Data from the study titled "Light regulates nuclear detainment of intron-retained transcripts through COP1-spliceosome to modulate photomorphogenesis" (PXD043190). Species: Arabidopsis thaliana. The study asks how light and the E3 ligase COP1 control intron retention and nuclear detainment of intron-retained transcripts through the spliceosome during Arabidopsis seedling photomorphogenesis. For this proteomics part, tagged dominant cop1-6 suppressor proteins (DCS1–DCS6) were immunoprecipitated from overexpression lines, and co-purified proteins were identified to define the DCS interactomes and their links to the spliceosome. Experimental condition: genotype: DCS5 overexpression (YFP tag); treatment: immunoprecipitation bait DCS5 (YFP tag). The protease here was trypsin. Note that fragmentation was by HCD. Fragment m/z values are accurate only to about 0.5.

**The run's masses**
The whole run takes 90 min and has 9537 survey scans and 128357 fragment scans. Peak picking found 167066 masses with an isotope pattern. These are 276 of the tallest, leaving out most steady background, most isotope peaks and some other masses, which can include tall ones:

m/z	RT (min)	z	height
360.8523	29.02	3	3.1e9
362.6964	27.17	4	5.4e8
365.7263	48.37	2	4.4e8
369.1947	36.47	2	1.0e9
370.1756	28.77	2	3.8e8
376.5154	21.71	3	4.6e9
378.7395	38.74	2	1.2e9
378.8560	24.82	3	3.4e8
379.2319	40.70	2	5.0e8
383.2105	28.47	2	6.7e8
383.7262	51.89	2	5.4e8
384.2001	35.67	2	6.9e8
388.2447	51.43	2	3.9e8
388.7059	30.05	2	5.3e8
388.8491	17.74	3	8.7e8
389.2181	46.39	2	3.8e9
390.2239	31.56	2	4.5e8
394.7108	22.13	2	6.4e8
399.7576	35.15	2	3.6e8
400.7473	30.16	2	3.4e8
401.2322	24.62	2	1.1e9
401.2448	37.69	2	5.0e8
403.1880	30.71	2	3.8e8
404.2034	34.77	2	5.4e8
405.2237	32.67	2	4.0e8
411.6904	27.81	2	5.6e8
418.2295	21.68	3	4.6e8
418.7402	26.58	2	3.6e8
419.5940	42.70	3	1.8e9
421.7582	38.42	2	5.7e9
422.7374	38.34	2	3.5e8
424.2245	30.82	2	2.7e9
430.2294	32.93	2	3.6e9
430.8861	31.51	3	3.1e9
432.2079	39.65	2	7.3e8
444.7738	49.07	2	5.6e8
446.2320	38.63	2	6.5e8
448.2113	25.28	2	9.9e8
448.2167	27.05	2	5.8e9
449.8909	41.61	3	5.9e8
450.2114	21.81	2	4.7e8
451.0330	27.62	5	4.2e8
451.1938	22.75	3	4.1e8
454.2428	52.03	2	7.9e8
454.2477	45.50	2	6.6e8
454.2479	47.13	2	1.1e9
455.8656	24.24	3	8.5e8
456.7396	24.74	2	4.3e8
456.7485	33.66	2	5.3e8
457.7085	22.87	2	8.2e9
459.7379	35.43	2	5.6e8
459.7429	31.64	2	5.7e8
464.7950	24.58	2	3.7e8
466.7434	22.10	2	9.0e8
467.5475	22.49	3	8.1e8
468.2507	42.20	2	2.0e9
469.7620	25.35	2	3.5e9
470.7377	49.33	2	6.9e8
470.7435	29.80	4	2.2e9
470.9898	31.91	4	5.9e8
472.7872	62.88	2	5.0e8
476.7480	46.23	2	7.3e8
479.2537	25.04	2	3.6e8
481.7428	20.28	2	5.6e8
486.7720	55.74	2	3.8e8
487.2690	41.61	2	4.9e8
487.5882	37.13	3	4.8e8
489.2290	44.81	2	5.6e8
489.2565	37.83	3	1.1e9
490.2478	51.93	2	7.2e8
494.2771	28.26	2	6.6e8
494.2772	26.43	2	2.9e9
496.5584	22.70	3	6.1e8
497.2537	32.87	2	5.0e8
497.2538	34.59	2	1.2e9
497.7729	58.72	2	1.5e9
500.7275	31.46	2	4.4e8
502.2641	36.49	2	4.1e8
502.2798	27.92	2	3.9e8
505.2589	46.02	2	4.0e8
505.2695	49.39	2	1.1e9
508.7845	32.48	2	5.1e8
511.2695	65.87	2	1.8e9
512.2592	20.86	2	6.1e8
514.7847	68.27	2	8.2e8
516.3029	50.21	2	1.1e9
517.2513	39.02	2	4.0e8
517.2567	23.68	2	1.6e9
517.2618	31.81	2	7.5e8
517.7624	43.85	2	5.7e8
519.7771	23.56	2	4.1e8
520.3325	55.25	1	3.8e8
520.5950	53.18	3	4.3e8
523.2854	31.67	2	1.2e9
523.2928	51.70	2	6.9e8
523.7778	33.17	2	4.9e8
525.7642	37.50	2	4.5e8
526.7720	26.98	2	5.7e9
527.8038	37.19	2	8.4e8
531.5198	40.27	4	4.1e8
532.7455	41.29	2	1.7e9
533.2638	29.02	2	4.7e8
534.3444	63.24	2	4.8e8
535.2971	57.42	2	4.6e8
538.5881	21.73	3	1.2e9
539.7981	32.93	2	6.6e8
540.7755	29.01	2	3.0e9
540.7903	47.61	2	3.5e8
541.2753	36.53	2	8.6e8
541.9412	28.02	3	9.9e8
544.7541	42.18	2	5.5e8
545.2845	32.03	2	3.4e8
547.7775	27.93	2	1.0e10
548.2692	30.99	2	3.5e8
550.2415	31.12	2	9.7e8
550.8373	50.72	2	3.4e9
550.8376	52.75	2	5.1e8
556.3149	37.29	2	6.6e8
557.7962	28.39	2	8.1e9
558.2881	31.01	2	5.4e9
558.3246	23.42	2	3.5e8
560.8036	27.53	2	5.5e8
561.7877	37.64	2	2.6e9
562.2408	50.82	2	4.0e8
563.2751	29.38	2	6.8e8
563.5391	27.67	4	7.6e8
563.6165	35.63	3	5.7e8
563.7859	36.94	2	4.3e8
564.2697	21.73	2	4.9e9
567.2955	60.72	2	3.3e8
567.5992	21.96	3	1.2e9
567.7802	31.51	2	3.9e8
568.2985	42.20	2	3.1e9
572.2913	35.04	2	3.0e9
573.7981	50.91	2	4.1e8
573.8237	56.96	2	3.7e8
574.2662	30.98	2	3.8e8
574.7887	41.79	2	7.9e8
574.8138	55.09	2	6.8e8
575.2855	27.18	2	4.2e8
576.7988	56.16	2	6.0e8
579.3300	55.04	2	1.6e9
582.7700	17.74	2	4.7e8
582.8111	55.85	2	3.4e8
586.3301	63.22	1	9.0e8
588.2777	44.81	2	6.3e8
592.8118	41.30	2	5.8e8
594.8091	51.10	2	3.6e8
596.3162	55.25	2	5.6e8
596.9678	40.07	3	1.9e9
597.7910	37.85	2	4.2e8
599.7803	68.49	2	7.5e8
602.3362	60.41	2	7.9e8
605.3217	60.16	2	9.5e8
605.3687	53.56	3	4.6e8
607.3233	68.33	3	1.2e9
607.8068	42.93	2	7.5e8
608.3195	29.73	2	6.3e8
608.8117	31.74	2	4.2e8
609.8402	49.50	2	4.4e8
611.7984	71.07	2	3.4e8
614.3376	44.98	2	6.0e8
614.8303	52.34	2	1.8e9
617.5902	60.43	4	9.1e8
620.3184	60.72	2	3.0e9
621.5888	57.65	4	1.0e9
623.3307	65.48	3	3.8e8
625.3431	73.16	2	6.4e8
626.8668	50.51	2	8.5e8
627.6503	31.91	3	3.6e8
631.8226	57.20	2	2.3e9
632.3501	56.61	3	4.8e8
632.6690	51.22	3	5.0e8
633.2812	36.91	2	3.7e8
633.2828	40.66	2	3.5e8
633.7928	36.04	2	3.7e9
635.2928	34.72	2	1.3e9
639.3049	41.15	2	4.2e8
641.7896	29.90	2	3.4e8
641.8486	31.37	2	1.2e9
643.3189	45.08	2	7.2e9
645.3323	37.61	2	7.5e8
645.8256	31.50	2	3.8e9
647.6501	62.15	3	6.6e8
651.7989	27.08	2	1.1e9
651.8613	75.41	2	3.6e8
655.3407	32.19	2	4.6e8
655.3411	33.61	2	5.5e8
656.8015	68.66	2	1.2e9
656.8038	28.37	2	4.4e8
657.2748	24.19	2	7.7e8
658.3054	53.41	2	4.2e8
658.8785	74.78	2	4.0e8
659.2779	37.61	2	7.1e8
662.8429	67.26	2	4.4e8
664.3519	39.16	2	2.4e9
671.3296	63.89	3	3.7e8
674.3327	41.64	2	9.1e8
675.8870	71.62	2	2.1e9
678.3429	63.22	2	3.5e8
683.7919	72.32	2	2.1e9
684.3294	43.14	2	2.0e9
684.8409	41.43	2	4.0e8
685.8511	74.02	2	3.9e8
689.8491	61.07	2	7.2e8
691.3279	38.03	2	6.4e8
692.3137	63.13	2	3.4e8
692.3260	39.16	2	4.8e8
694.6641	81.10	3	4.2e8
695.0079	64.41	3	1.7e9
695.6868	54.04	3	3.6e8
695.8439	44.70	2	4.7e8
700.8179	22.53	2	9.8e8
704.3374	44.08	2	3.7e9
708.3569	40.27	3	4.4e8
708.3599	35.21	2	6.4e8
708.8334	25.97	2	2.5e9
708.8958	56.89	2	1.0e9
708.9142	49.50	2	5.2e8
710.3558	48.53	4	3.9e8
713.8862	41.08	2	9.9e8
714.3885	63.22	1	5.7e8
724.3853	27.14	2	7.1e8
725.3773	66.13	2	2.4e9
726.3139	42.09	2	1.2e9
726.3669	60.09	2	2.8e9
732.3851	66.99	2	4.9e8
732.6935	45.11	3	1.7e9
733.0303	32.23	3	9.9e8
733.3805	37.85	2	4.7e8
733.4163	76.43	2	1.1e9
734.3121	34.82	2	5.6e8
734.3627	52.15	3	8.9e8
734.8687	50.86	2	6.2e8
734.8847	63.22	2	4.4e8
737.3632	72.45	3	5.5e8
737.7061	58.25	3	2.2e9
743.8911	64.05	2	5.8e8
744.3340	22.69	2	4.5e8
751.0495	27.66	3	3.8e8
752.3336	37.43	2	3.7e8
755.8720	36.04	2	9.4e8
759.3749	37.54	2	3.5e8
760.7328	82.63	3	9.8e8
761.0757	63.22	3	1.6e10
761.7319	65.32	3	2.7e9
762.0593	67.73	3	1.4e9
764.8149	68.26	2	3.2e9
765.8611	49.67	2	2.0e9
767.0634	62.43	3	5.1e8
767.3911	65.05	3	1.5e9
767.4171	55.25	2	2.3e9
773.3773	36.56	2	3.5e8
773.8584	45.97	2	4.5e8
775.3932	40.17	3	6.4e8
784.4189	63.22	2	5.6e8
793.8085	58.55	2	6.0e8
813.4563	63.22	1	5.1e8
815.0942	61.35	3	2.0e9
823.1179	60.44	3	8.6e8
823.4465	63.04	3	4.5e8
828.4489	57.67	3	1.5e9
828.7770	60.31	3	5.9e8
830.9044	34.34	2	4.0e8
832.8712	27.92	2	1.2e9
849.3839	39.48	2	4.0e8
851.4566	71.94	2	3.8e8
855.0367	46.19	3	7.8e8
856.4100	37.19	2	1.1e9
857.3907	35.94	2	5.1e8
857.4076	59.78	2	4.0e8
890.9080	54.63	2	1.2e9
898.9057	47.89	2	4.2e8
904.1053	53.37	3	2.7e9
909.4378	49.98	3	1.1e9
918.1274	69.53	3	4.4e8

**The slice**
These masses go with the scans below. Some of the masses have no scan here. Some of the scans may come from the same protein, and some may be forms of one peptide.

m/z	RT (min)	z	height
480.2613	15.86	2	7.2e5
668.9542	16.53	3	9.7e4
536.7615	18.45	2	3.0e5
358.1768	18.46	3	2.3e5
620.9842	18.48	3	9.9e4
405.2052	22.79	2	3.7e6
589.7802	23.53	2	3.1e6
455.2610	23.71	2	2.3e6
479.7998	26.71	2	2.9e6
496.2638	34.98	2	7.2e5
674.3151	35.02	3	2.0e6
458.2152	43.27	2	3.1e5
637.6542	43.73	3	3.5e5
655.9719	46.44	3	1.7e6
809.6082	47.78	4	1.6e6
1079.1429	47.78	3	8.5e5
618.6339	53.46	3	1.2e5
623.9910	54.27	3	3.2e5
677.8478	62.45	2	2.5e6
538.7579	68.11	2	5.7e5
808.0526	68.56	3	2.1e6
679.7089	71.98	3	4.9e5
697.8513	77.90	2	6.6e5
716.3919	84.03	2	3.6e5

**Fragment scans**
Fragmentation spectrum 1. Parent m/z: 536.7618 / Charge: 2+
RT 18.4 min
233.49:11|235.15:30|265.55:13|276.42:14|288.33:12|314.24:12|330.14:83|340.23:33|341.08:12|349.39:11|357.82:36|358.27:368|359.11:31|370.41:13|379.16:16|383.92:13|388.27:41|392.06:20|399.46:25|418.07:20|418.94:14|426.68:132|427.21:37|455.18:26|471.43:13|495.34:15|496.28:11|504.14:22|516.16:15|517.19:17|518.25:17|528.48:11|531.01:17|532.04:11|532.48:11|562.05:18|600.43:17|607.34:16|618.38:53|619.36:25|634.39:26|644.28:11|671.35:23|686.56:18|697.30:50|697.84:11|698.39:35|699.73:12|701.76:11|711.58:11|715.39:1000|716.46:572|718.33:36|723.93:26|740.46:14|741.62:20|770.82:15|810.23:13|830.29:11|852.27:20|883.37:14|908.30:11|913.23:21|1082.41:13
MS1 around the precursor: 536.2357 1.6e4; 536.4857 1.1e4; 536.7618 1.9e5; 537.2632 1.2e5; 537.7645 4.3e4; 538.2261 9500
Peptide call: YGHPTEAAAR [99%]
Source protein: GDSL esterase/lipase At5g55050 (At5g55050, Q9FIA1)
Labelled peaks: 388.27 [y4], 618.38 [y6], 715.39 [y7], 426.68 [y8 2+], 455.18 [b4], 697.30 [y7-H2O], 340.23 [b3-H2O], 330.14 [a3], 427.21 [a4], 358.27 [y7 2+ or b3], 619.36 [y6 isotope], 716.46 [y7 isotope]

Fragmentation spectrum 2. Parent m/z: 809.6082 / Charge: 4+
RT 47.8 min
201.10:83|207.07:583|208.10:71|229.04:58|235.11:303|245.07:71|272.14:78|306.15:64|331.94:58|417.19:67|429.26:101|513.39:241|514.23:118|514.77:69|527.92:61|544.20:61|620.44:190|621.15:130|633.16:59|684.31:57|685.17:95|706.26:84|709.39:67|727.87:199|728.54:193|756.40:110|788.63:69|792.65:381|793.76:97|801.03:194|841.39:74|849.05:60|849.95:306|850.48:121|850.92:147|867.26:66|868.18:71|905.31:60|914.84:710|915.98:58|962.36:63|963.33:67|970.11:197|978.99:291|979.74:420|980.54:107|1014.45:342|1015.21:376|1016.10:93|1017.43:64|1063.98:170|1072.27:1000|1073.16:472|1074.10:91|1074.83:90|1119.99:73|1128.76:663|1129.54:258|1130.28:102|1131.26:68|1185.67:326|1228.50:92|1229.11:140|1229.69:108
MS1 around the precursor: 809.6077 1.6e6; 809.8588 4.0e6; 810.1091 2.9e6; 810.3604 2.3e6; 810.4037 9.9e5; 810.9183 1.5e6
Peptide call: AYADDDESLLDAEEDESQPDRDQDLKPR [99%]
Source protein: Transportin-1 (TRN1, Q8H0U4)
Labelled peaks: 272.14 [y2], 513.39 [y4], 756.40 [y6], 620.44 [y10 2+], 684.31 [y11 2+], 727.87 [y12 2+], 792.65 [y13 2+], 849.95 [y14 2+], 914.84 [y15 2+], 978.99 [y16 2+], 1014.45 [y17 2+], 1072.27 [y18 2+], 1128.76 [y19 2+], 1228.50 [y21 2+], 235.11 [b2], 306.15 [b3], 867.26 [b8], 970.11 [y16-H2O 2+], 633.16 [b6-H2O], 962.36 [b9-H2O], 207.07 [a2]

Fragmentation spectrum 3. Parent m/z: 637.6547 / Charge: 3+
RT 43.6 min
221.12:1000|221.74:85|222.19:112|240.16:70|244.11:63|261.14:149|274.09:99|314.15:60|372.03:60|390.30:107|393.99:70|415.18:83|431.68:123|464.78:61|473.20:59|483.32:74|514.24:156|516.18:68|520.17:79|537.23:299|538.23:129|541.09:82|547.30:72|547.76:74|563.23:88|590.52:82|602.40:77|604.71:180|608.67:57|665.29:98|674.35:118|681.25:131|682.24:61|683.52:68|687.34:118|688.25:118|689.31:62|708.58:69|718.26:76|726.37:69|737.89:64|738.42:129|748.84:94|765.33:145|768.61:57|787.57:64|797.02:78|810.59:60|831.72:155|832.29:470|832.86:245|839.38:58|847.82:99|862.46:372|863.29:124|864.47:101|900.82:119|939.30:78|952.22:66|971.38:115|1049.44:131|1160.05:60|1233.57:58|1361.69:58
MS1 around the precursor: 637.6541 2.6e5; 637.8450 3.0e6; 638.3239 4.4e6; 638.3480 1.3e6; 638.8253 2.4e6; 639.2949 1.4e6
Peptide call: TFSTIKEQNPEVFENK [99%]
Source protein: Thioredoxin-like fold domain-containing protein MRL7, chloroplastic (MRL7, F4JLC1)
Labelled peaks: 261.14 [y2], 390.30 [y3], 537.23 [y4], 765.33 [y6], 862.46 [y7], 431.68 [y7 2+], 1233.57 [y10], 1361.69 [y11], 681.25 [y11 2+], 737.89 [y12 2+], 832.29 [y14 2+], 1049.44 [b9], 688.25 [b12 2+], 244.11 [y2-NH3], 520.17 [y4-NH3], 221.12 [a2], 538.23 [y4 isotope], 863.29 [y7 isotope]

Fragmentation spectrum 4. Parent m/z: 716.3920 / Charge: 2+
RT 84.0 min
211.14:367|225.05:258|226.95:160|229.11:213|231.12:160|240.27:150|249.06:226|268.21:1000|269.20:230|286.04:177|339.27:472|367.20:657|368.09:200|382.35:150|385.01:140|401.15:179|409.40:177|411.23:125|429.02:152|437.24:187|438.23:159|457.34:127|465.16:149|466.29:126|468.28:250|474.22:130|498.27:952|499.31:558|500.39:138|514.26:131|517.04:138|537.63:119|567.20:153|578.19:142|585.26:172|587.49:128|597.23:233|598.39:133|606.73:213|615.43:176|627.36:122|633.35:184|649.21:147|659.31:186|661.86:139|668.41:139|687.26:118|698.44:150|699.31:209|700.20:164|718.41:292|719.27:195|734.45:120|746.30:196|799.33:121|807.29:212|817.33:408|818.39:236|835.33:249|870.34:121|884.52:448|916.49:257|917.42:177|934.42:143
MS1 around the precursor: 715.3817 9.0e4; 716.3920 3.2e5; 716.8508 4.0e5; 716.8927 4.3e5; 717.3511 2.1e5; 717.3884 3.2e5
Peptide call: TM[Oxidation]TDLASVVPIGVL [99%]
Source protein: hypothetical protein (AT9943_LOCUS18461, A0A7G2F653)
Labelled peaks: 401.15 [y4], 498.27 [y5], 597.23 [y6], 249.06 [b2], 465.16 [b4], 578.19 [b5], 649.21 [b6], 835.33 [b8], 934.42 [b9], 817.33 [b8-H2O], 916.49 [b9-H2O], 231.12 [y2 or b2-H2O], 818.39 [b8-H2O isotope], 917.42 [b9-H2O isotope]

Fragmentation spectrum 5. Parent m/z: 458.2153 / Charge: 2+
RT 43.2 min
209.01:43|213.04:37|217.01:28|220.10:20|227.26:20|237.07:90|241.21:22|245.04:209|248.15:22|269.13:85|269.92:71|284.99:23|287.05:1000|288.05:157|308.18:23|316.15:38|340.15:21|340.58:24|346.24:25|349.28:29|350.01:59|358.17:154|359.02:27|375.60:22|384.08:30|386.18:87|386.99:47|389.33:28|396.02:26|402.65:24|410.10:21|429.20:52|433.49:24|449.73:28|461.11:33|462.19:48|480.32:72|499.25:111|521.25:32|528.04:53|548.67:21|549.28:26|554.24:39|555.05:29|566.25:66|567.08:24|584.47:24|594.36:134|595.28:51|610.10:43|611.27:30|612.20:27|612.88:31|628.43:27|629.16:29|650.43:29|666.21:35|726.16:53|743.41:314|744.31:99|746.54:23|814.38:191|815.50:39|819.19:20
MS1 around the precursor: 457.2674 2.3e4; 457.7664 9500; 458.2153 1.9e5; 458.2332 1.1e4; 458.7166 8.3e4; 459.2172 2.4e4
Peptide call: TADELVHM [99%]
Source protein: Thioredoxin-like fold domain-containing protein MRL7, chloroplastic (MRL7, F4JLC1)
Labelled peaks: 287.05 [y2], 386.18 [y3], 499.25 [y4], 743.41 [y6], 814.38 [y7], 269.13 [y2-H2O], 744.31 [y6 isotope], 815.50 [y7 isotope]

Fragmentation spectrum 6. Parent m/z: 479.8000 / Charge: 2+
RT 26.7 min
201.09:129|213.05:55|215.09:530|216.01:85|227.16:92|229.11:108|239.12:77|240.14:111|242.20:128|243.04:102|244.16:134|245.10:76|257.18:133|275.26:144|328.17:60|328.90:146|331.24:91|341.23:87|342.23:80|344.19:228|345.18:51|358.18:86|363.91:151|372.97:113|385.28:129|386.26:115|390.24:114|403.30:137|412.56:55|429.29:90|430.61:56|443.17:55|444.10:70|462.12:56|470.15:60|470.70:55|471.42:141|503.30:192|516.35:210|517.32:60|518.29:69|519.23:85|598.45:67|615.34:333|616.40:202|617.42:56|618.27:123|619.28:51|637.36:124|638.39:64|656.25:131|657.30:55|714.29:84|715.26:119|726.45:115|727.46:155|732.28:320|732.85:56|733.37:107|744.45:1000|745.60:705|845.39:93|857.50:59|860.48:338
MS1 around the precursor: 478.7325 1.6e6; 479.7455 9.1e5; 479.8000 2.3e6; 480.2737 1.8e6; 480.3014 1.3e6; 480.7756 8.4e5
Peptide call: TLEVIQKK [99%]
Source protein: Large ribosomal subunit protein eL24y (RPL24B, P38666) (or a close relative)
Labelled peaks: 275.26 [y2], 403.30 [y3], 516.35 [y4], 615.34 [y5], 744.45 [y6], 372.97 [y6 2+], 857.50 [y7], 429.29 [y7 2+], 215.09 [b2], 344.19 [b3], 443.17 [b4], 257.18 [y2-H2O], 385.28 [y3-H2O], 598.45 [y5-NH3], 726.45 [y6-H2O], 727.46 [y6-NH3], 517.32 [y4 isotope]

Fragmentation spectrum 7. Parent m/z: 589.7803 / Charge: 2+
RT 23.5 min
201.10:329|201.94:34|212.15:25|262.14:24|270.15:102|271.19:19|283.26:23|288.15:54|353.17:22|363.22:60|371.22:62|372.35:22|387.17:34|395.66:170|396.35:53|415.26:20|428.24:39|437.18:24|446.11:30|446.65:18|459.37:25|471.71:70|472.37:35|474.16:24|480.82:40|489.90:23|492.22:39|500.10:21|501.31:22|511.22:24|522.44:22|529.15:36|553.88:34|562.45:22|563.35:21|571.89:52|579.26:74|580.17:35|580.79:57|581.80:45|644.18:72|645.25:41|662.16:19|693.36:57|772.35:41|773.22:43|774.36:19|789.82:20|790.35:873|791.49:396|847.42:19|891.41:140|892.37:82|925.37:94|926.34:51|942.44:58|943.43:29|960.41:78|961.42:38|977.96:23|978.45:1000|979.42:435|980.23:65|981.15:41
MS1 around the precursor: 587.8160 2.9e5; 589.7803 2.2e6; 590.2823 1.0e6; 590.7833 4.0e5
Peptide call: SISTPNSETDK [99%]
Source protein: Tocopherol cyclase, chloroplastic (VTE1, Q94FY7)
Labelled peaks: 262.14 [y2], 363.22 [y3], 492.22 [y4], 579.26 [y5], 693.36 [y6], 790.35 [y7], 395.66 [y7 2+], 891.41 [y8], 978.45 [y9], 201.10 [b2], 288.15 [b3], 772.35 [y7-H2O], 960.41 [y9-H2O], 270.15 [b3-H2O], 371.22 [b4-H2O], 372.35 [b4-H2O isotope], 580.17 [y5 isotope], 791.49 [y7 isotope], 892.37 [y8 isotope], 979.42 [y9 isotope]

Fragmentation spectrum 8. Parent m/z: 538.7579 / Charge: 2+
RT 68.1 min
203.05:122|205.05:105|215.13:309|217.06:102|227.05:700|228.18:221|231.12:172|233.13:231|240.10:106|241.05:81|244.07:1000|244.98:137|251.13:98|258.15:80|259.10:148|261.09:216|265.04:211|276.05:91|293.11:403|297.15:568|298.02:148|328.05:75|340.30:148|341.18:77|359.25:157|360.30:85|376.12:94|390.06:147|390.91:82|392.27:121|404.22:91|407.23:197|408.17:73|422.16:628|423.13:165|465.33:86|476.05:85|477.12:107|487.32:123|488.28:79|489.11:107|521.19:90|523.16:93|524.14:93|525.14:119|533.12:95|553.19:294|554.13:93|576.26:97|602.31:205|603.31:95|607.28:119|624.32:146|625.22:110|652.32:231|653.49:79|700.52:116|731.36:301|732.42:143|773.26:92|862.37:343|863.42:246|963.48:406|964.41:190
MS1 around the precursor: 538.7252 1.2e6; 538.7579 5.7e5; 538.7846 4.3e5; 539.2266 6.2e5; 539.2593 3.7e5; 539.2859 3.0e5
Peptide call: ITMEDFLHA [99%]
Source protein: Vesicle-fusing ATPase (NSF, Q9M0Y8)
Labelled peaks: 227.05 [y2], 340.30 [y3], 487.32 [y4], 244.07 [y4 2+], 602.31 [y5], 731.36 [y6], 862.37 [y7], 963.48 [y8], 215.13 [b2], 328.05 [b3-H2O], 603.31 [y5 isotope], 732.42 [y6 isotope], 863.42 [y7 isotope], 964.41 [y8 isotope]

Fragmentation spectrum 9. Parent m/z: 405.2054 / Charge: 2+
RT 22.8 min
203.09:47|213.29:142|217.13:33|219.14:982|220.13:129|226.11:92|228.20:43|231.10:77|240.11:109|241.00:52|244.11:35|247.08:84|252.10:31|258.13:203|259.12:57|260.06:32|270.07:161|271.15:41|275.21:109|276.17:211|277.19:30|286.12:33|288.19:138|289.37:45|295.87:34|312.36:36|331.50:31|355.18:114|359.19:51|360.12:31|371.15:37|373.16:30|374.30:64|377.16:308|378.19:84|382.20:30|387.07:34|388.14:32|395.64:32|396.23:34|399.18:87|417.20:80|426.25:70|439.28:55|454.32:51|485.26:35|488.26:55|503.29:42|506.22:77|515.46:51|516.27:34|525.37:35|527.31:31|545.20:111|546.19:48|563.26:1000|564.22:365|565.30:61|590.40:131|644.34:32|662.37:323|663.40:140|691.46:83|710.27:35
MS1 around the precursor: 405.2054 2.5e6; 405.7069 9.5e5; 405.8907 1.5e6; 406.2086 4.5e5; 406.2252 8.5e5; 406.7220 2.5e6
Peptide call: FVGETEK [98%]
Source protein: Vesicle-fusing ATPase (NSF, Q9M0Y8)
Labelled peaks: 377.16 [y3], 563.26 [y5], 662.37 [y6], 247.08 [b2], 258.13 [y2-H2O], 359.19 [y3-H2O], 488.26 [y4-H2O], 644.34 [y6-H2O], 286.12 [b3-H2O], 219.14 [a2], 276.17 [y2 or a3], 378.19 [y3 isotope], 564.22 [y5 isotope], 663.40 [y6 isotope]

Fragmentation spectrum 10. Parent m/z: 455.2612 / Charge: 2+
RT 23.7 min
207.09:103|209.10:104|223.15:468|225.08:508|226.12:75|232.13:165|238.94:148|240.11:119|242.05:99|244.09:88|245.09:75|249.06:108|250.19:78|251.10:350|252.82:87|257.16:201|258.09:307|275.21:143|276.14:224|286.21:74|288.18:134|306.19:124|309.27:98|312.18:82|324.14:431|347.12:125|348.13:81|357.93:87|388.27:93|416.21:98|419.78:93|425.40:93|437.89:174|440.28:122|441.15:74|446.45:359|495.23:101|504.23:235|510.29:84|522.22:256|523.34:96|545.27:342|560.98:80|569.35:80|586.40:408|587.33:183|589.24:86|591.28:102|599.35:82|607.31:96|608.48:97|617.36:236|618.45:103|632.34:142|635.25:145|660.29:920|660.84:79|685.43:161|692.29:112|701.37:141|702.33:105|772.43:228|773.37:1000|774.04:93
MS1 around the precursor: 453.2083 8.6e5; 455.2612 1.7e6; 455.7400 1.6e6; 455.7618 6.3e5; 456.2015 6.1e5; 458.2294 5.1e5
Peptide call: HSVPTLQK [99%]
Source protein: Vesicle-fusing ATPase (NSF, Q9M0Y8)
Labelled peaks: 275.21 [y2], 388.27 [y3], 586.40 [y5], 685.43 [y6], 772.43 [y7], 225.08 [b2], 324.14 [b3], 522.22 [b5], 635.25 [b6], 257.16 [y2-H2O], 258.09 [y2-NH3], 569.35 [y5-NH3], 207.09 [b2-H2O], 306.19 [b3-H2O], 504.23 [b5-H2O], 617.36 [b6-H2O], 446.45 [prec-H2O 2+], 523.34 [b5 isotope], 587.33 [y5 isotope], 618.45 [b6-H2O isotope]

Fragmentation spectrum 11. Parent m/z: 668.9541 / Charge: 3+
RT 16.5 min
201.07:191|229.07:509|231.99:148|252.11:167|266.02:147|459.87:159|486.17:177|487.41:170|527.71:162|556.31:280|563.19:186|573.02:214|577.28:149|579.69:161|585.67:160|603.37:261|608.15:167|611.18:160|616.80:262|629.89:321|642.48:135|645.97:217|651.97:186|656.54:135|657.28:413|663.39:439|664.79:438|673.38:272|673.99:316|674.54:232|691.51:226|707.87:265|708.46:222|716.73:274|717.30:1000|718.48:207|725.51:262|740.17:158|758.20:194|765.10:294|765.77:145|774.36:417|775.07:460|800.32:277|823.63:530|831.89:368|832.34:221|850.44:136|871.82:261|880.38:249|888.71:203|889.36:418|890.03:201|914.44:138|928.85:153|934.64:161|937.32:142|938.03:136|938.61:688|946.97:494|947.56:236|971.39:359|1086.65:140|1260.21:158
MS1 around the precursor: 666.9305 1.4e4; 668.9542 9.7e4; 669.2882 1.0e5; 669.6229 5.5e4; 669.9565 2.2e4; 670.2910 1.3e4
Peptide call: IDNDDSSTADGNHTSDKGR [99%]
Source protein: Membrane protein of ER body-like protein (MEBL, Q8LPT3)
Labelled peaks: 231.99 [y2], 663.39 [y6], 800.32 [y7], 914.44 [y8], 971.39 [y9], 486.17 [y9 2+], 579.69 [y11 2+], 629.89 [y12 2+], 673.38 [y13 2+], 717.30 [y14 2+], 774.36 [y15 2+], 831.89 [y16 2+], 889.36 [y17 2+], 229.07 [b2], 573.02 [b5], 603.37 [b12 2+], 823.63 [b16 2+], 611.18 [b18 3+], 201.07 [a2]

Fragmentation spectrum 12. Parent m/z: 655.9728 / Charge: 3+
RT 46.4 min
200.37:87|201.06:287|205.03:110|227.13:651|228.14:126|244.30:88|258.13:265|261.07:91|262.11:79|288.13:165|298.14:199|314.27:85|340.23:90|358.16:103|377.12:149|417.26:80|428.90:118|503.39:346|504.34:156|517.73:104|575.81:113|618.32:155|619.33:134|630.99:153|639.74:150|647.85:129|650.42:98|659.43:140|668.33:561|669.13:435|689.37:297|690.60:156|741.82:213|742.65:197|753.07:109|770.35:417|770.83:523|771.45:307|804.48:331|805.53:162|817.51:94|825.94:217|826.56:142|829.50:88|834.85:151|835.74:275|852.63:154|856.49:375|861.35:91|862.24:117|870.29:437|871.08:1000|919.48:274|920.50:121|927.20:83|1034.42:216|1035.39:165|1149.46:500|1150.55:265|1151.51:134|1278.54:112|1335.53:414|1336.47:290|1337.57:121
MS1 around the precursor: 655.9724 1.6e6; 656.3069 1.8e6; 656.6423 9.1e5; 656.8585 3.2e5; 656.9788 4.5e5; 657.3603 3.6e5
Peptide call: LIAEGFGEDDDDADSKLR [99%]
Source protein: AP-4 complex subunit epsilon (At1g31730, Q8L7A9)
Labelled peaks: 288.13 [y2], 503.39 [y4], 618.32 [y5], 689.37 [y6], 804.48 [y7], 919.48 [y8], 1034.42 [y9], 517.73 [y9 2+], 1149.46 [y10], 1278.54 [y11], 1335.53 [y12], 668.33 [y12 2+], 741.82 [y13 2+], 770.83 [y14 2+], 834.85 [y15 2+], 870.29 [y16 2+], 927.20 [y17 2+], 227.13 [b2], 298.14 [b3], 817.51 [b8], 659.43 [y12-H2O 2+], 825.94 [y15-H2O 2+], 861.35 [y16-H2O 2+], 639.74 [y11 2+ or b12 2+], 504.34 [y4 isotope], 805.53 [y7 isotope], 920.50 [y8 isotope], 1035.39 [y9 isotope], 1150.55 [y10 isotope], 1336.47 [y12 isotope]

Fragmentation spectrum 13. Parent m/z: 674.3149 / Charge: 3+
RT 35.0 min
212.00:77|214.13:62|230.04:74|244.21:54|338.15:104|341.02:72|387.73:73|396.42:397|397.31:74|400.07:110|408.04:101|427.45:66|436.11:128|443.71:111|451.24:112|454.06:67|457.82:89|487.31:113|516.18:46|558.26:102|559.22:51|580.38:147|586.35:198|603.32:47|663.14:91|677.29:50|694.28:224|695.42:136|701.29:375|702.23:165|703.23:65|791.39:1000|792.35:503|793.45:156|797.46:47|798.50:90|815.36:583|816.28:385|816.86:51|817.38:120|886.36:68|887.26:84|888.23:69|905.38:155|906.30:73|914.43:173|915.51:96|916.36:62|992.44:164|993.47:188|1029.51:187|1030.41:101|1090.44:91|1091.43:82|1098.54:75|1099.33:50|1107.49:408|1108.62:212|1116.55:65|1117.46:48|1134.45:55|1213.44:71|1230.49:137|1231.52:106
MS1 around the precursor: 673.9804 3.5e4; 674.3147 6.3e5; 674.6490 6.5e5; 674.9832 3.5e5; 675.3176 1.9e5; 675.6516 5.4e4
Peptide call: SRENVDNVDSNPNEIYR [99%]
Source protein: hypothetical protein (AT9943_LOCUS18461, A0A7G2F653)
Labelled peaks: 338.15 [y2], 451.24 [y3], 580.38 [y4], 694.28 [y5], 791.39 [y6], 396.42 [y6 2+], 905.38 [y7], 992.44 [y8], 1107.49 [y9], 487.31 [b4], 586.35 [b5], 701.29 [b6], 815.36 [b7], 914.43 [b8], 457.82 [b8 2+], 1029.51 [b9], 1116.55 [b10], 1230.49 [b11], 677.29 [y5-NH3], 1090.44 [y9-NH3], 1098.54 [b10-H2O], 558.26 [a5], 702.23 [b6 isotope], 792.35 [y6 isotope], 816.28 [b7 isotope], 906.30 [y7 isotope], 915.51 [b8 isotope], 1030.41 [b9 isotope], 1108.62 [y9 isotope], 1117.46 [b10 isotope], 1231.52 [b11 isotope]

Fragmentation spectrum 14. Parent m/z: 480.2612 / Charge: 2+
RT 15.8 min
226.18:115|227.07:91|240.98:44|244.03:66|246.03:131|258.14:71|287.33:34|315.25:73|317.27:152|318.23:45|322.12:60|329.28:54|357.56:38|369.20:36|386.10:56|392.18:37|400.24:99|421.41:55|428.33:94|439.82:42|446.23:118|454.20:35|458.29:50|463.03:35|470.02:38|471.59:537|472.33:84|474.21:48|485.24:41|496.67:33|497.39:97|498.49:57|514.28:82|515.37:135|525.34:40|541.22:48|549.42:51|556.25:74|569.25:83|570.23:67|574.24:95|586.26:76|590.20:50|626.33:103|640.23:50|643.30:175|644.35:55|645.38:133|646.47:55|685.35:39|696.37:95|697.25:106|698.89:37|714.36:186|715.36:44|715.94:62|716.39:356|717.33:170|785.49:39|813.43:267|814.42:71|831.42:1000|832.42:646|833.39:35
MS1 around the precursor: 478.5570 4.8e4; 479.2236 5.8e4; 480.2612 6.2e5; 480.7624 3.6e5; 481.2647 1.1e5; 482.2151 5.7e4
Peptide call: KDAAQEAVK [99%]
Source protein: Large ribosomal subunit protein eL24y (RPL24B, P38666) (or a close relative)
Labelled peaks: 246.03 [y2], 317.27 [y3], 446.23 [y4], 574.24 [y5], 645.38 [y6], 716.39 [y7], 831.42 [y8], 244.03 [b2], 315.25 [b3], 514.28 [b5], 643.30 [b6], 714.36 [b7], 813.43 [b8], 428.33 [y4-H2O], 556.25 [y5-H2O], 226.18 [b2-H2O], 369.20 [b4-NH3], 626.33 [b6-NH3], 696.37 [b7-H2O], 697.25 [b7-NH3], 471.59 [prec-H2O 2+], 644.35 [b6 isotope], 646.47 [y6 isotope], 715.36 [b7 isotope], 717.33 [y7 isotope], 832.42 [y8 isotope]

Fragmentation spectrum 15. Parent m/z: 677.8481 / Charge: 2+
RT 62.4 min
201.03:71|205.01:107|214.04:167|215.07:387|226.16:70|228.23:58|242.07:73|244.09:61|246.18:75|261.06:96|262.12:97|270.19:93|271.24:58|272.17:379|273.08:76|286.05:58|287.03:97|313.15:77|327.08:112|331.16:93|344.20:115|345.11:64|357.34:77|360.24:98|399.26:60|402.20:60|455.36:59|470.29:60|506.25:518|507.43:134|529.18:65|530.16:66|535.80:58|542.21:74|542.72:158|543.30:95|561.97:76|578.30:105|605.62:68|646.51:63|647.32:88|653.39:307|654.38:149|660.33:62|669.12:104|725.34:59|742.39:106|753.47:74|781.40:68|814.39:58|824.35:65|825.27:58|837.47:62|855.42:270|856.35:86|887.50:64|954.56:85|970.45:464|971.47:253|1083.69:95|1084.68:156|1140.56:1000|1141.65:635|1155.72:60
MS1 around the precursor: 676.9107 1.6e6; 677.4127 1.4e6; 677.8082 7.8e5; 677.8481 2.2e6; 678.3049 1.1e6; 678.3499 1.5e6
Peptide call: TIGIDSDFPYVK [99%]
Source protein: Vesicle-fusing ATPase (NSF, Q9M0Y8)
Labelled peaks: 246.18 [y2], 506.25 [y4], 653.39 [y5], 855.42 [y7], 970.45 [y8], 1083.69 [y9], 542.21 [y9 2+], 1140.56 [y10], 215.07 [b2], 272.17 [b3], 228.23 [y2-H2O], 837.47 [y7-H2O], 244.09 [a3], 357.34 [a4], 669.12 [prec-H2O 2+], 507.43 [y4 isotope], 654.38 [y5 isotope], 856.35 [y7 isotope], 971.47 [y8 isotope], 1141.65 [y10 isotope]

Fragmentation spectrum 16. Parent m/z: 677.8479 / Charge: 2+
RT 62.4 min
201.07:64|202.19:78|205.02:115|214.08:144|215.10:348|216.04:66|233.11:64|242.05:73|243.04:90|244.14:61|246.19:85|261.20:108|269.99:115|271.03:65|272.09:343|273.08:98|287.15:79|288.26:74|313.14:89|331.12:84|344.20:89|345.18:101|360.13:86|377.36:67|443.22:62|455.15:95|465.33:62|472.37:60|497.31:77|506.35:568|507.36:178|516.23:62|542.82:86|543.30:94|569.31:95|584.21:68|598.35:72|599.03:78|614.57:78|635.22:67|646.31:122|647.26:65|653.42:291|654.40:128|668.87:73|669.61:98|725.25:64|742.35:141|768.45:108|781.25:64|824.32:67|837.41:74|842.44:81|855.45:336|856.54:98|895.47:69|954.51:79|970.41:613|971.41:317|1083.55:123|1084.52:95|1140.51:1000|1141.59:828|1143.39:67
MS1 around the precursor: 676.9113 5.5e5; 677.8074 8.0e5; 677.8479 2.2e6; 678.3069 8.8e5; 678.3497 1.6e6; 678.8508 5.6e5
The same precursor as scan 15 and at about the same time. Shared peaks include that scan's b3, y2, y4, y5, y7, y8, y9 and y10.
Peptide call: TIGIDSDFPYVK [99%]
Source protein: Vesicle-fusing ATPase (NSF, Q9M0Y8)
Labelled peaks: 246.19 [y2], 506.35 [y4], 653.42 [y5], 768.45 [y6], 855.45 [y7], 970.41 [y8], 1083.55 [y9], 1140.51 [y10], 215.10 [b2], 272.09 [b3], 837.41 [y7-H2O], 569.31 [b6-H2O], 472.37 [a5], 668.87 [prec-H2O 2+], 507.36 [y4 isotope], 654.40 [y5 isotope], 856.54 [y7 isotope], 971.41 [y8 isotope], 1084.52 [y9 isotope], 1141.59 [y10 isotope]

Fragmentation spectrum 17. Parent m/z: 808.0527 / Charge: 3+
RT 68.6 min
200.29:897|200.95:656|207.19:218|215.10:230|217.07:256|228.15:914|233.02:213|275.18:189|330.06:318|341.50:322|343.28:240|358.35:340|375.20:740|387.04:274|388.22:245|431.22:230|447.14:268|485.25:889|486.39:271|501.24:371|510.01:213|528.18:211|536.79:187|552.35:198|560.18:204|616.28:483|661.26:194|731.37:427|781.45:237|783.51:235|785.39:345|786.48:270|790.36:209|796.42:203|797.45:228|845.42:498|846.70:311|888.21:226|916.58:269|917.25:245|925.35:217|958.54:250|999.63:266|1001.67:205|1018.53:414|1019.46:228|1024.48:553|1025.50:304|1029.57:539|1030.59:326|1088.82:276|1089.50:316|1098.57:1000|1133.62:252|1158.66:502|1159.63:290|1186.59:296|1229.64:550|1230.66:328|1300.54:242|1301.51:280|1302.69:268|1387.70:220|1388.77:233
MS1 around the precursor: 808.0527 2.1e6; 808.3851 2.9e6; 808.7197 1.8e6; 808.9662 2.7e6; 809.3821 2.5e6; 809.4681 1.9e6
Peptide call: NLFSEDDVDSAAEALNDMPIKK [99%]
Source protein: Vesicle-fusing ATPase (NSF, Q9M0Y8)
Labelled peaks: 275.18 [y2], 485.25 [y4], 616.28 [y5], 731.37 [y6], 845.42 [y7], 958.54 [y8], 1029.57 [y9], 1158.66 [y10], 1229.64 [y11], 1300.54 [y12], 1387.70 [y13], 916.58 [y17 2+], 1024.48 [y19 2+], 228.15 [b2], 375.20 [b3], 846.70 [b16 2+], 486.39 [y4 isotope], 1030.59 [y9 isotope], 1159.63 [y10 isotope], 1230.66 [y11 isotope], 1388.77 [y13 isotope]

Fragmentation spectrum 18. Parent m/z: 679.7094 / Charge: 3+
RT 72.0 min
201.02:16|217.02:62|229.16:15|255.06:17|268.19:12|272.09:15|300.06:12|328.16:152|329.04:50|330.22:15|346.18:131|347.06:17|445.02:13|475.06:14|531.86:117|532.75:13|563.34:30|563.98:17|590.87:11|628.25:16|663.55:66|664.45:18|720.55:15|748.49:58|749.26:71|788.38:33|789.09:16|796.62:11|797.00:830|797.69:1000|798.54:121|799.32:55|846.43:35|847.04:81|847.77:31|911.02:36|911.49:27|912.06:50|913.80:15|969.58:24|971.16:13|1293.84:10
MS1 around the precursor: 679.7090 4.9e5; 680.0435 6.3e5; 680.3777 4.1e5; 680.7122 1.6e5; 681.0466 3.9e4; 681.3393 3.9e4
Peptide call: DTEVPGLAERPINIFLPR [99%]
Source protein: Transportin-1 (TRN1, Q8H0U4)
Labelled peaks: 969.58 [y8], 563.34 [y9 2+], 663.55 [y11 2+], 748.49 [y13 2+], 797.00 [y14 2+], 531.86 [y14 3+], 846.43 [y15 2+], 911.02 [y16 2+], 217.02 [b2], 346.18 [b3], 328.16 [b3-H2O]

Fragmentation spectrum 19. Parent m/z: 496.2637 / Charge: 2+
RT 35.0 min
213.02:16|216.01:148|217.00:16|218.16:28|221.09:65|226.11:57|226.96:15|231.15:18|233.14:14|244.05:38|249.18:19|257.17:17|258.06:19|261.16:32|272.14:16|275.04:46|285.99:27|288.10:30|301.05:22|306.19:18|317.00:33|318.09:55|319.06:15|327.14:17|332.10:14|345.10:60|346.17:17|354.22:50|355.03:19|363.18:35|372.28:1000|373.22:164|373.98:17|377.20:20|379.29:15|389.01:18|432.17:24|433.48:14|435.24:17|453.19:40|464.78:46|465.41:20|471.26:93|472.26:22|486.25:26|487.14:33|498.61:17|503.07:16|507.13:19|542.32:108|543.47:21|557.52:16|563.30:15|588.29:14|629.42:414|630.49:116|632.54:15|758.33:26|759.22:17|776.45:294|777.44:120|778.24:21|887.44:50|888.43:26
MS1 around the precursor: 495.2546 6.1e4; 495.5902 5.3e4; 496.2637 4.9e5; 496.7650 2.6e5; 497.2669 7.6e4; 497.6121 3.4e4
Peptide call: NTFSAVPGAK [99%]
Source protein: Tocopherol cyclase, chloroplastic (VTE1, Q94FY7)
Labelled peaks: 218.16 [y2], 275.04 [y3], 372.28 [y4], 471.26 [y5], 542.32 [y6], 629.42 [y7], 776.45 [y8], 216.01 [b2], 363.18 [b3], 354.22 [y4-H2O], 345.10 [b3-H2O], 432.17 [b4-H2O], 373.22 [y4 isotope], 472.26 [y5 isotope], 543.47 [y6 isotope], 630.49 [y7 isotope], 777.44 [y8 isotope]

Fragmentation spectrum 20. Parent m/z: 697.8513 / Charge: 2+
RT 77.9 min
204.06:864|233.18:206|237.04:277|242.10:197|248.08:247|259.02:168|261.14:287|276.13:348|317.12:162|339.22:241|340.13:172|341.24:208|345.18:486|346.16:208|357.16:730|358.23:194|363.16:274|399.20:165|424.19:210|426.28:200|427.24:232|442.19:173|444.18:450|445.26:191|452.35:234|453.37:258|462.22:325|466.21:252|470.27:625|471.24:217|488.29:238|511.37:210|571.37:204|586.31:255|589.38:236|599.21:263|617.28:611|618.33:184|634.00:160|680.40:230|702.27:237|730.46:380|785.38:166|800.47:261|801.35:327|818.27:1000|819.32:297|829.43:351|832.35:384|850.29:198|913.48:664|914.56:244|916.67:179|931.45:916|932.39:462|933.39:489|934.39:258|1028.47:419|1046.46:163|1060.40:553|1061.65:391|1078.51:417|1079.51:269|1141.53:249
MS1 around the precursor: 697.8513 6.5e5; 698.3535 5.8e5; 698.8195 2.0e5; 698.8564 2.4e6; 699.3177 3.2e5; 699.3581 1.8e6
Peptide call: QFSVPGSDLFLAN [99%]
Source protein: Vesicle-fusing ATPase (NSF, Q9M0Y8)
Labelled peaks: 204.06 [y2], 317.12 [y3], 933.39 [y9], 276.13 [b2], 363.16 [b3], 462.22 [b4], 818.27 [b8], 931.45 [b9], 1078.51 [b10], 259.02 [b2-NH3], 345.18 [b3-H2O], 444.18 [b4-H2O], 599.21 [b6-NH3], 801.35 [b8-NH3], 248.08 [a2], 819.32 [b8 isotope], 932.39 [b9 isotope], 934.39 [y9 isotope], 1079.51 [b10 isotope]

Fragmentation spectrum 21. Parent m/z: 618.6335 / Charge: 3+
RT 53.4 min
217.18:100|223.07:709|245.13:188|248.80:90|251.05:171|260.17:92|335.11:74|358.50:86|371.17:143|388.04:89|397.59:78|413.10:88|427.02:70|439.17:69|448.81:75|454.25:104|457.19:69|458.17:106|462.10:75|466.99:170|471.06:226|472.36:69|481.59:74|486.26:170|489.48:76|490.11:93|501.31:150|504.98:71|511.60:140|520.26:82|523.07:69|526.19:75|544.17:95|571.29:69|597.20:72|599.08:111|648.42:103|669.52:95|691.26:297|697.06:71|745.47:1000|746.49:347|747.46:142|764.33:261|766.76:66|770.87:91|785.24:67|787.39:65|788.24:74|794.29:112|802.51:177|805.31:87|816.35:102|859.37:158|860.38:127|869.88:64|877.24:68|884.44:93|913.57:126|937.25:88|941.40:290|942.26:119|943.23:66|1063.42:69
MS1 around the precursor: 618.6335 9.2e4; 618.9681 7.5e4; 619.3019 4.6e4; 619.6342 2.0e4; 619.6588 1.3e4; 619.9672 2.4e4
Peptide call: SYDYHQM[Oxidation]PAPFIQIK [99%]
Source protein: AP-4 complex subunit epsilon (At1g31730, Q8L7A9)
Labelled peaks: 260.17 [y2], 501.31 [y4], 648.42 [y5], 745.47 [y6], 913.57 [y8], 457.19 [y8 2+], 802.51 [y13 2+], 251.05 [b2], 794.29 [b6], 397.59 [b6 2+], 941.40 [b7], 471.06 [b7 2+], 223.07 [a2], 746.49 [y6 isotope], 942.26 [b7 isotope]

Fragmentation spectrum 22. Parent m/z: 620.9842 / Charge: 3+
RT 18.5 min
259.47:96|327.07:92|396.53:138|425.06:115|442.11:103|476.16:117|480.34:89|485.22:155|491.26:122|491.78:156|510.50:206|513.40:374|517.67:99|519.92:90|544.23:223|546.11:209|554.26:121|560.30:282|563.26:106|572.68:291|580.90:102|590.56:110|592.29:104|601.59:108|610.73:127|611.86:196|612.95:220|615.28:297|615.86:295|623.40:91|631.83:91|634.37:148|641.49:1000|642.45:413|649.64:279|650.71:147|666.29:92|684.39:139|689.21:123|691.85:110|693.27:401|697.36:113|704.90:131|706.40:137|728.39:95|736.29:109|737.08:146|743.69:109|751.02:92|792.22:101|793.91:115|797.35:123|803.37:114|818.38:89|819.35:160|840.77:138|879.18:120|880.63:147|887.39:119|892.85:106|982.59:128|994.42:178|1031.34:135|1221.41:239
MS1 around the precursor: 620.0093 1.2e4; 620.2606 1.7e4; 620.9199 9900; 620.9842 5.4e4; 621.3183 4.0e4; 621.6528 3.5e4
Peptide call: RVGTVKPEDSSASASNQK [98%]
Source protein: Basic leucine zipper 25 (BZIP25, Q9M1G6)
Labelled peaks: 476.16 [y4], 634.37 [y6], 994.42 [y10], 610.73 [y12 2+], 803.37 [y16 2+], 513.40 [b5], 641.49 [b6], 982.59 [b9], 693.27 [b14 2+], 737.08 [b15 2+], 793.91 [b16 2+], 623.40 [b6-H2O], 491.78 [b9 2+ or b15 3+], 615.28 [prec-H2O 3+], 642.45 [b6 isotope]

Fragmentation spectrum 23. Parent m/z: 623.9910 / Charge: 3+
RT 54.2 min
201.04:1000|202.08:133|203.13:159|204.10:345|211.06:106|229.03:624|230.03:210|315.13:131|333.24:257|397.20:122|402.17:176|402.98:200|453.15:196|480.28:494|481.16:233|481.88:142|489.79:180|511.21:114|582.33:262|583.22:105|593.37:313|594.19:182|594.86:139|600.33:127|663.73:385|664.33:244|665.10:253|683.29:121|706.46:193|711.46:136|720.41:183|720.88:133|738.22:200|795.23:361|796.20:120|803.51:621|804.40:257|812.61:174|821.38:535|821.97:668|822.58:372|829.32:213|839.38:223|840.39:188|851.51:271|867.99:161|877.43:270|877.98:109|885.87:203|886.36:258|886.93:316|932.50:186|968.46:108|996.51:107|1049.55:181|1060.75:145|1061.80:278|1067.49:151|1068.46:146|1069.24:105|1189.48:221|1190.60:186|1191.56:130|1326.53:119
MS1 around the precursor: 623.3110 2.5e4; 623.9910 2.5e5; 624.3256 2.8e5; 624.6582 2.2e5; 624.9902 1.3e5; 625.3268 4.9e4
Peptide call: VETTIHEEGAPLLFEGK [99%]
Source protein: Membrane protein of ER body-like protein (MEBL, Q8LPT3)
Labelled peaks: 204.10 [y2], 333.24 [y3], 480.28 [y4], 593.37 [y5], 706.46 [y6], 803.51 [y7], 663.73 [y12 2+], 720.41 [y13 2+], 821.38 [y15 2+], 885.87 [y16 2+], 229.03 [b2], 996.51 [b9], 1067.49 [b10], 812.61 [y15-H2O 2+], 211.06 [b2-H2O], 489.79 [b9-H2O 2+], 1049.55 [b10-H2O], 201.04 [a2], 804.40 [y7 isotope]

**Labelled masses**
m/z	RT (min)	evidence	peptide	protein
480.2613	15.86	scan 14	KDAAQEAVK	RPL24B (or a close relative)
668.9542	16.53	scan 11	IDNDDSSTADGNHTSDKGR	MEBL
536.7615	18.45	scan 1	YGHPTEAAAR	At5g55050
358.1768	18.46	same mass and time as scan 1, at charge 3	YGHPTEAAAR	At5g55050
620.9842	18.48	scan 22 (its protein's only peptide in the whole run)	RVGTVKPEDSSASASNQK	BZIP25 (rests on one peptide)
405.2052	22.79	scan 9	FVGETEK	NSF
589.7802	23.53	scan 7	SISTPNSETDK	VTE1
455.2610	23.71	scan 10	HSVPTLQK	NSF
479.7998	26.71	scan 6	TLEVIQKK	RPL24B (or a close relative)
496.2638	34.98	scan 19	NTFSAVPGAK	VTE1
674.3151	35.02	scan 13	SRENVDNVDSNPNEIYR	hypothetical protein (A0A7G2F653)
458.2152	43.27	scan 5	TADELVHM	MRL7
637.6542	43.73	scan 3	TFSTIKEQNPEVFENK	MRL7
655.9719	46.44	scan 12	LIAEGFGEDDDDADSKLR	At1g31730
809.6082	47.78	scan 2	AYADDDESLLDAEEDESQPDRDQDLKPR	TRN1
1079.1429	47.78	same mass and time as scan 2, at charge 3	AYADDDESLLDAEEDESQPDRDQDLKPR	TRN1
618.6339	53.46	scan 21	SYDYHQM[Oxidation]PAPFIQIK	At1g31730
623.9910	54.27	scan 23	VETTIHEEGAPLLFEGK	MEBL
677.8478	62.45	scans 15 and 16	TIGIDSDFPYVK	NSF
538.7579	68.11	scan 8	ITMEDFLHA	NSF
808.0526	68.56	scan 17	NLFSEDDVDSAAEALNDMPIKK	NSF
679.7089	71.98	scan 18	DTEVPGLAERPINIFLPR	TRN1
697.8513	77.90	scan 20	QFSVPGSDLFLAN	NSF
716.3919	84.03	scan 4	TM[Oxidation]TDLASVVPIGVL	hypothetical protein (A0A7G2F653)

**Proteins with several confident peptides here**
- Scans 2 and 18: 2 peptides of Transportin-1 (TRN1, Q8H0U4). These scans cover residues 168-185 and 316-343 of its 891 residues.
- Scans 3 and 5: 2 peptides of Thioredoxin-like fold domain-containing protein MRL7, chloroplastic (MRL7, F4JLC1). These scans cover residues 116-131 and 301-308 of its 331 residues.
- Scans 4 and 13: 2 peptides of hypothetical protein (AT9943_LOCUS18461, A0A7G2F653). These scans cover residues 822-838 and 941-954 of its 1016 residues.
- Scans 6 and 14: 2 peptides of Large ribosomal subunit protein eL24y (RPL24B, P38666). These scans cover residues 63-71 and 89-96 of its 163 residues. Each could also come from a close relative.
- Scans 7 and 19: 2 peptides of Tocopherol cyclase, chloroplastic (VTE1, Q94FY7). These scans cover residues 49-59 and 171-180 of its 488 residues.
- Scans 8, 9, 10, 15, 16, 17 and 20: 6 peptides of Vesicle-fusing ATPase (NSF, Q9M0Y8). These scans cover residues 37-49, 291-297, 470-478, 549-560, 659-666 and 677-698 of its 742 residues.
- Scans 11 and 23: 2 peptides of Membrane protein of ER body-like protein (MEBL, Q8LPT3). These scans cover residues 421-439 and 464-480 of its 761 residues.
- Scans 12 and 21: 2 peptides of AP-4 complex subunit epsilon (At1g31730, Q8L7A9). These scans cover residues 251-265 and 462-479 of its 938 residues.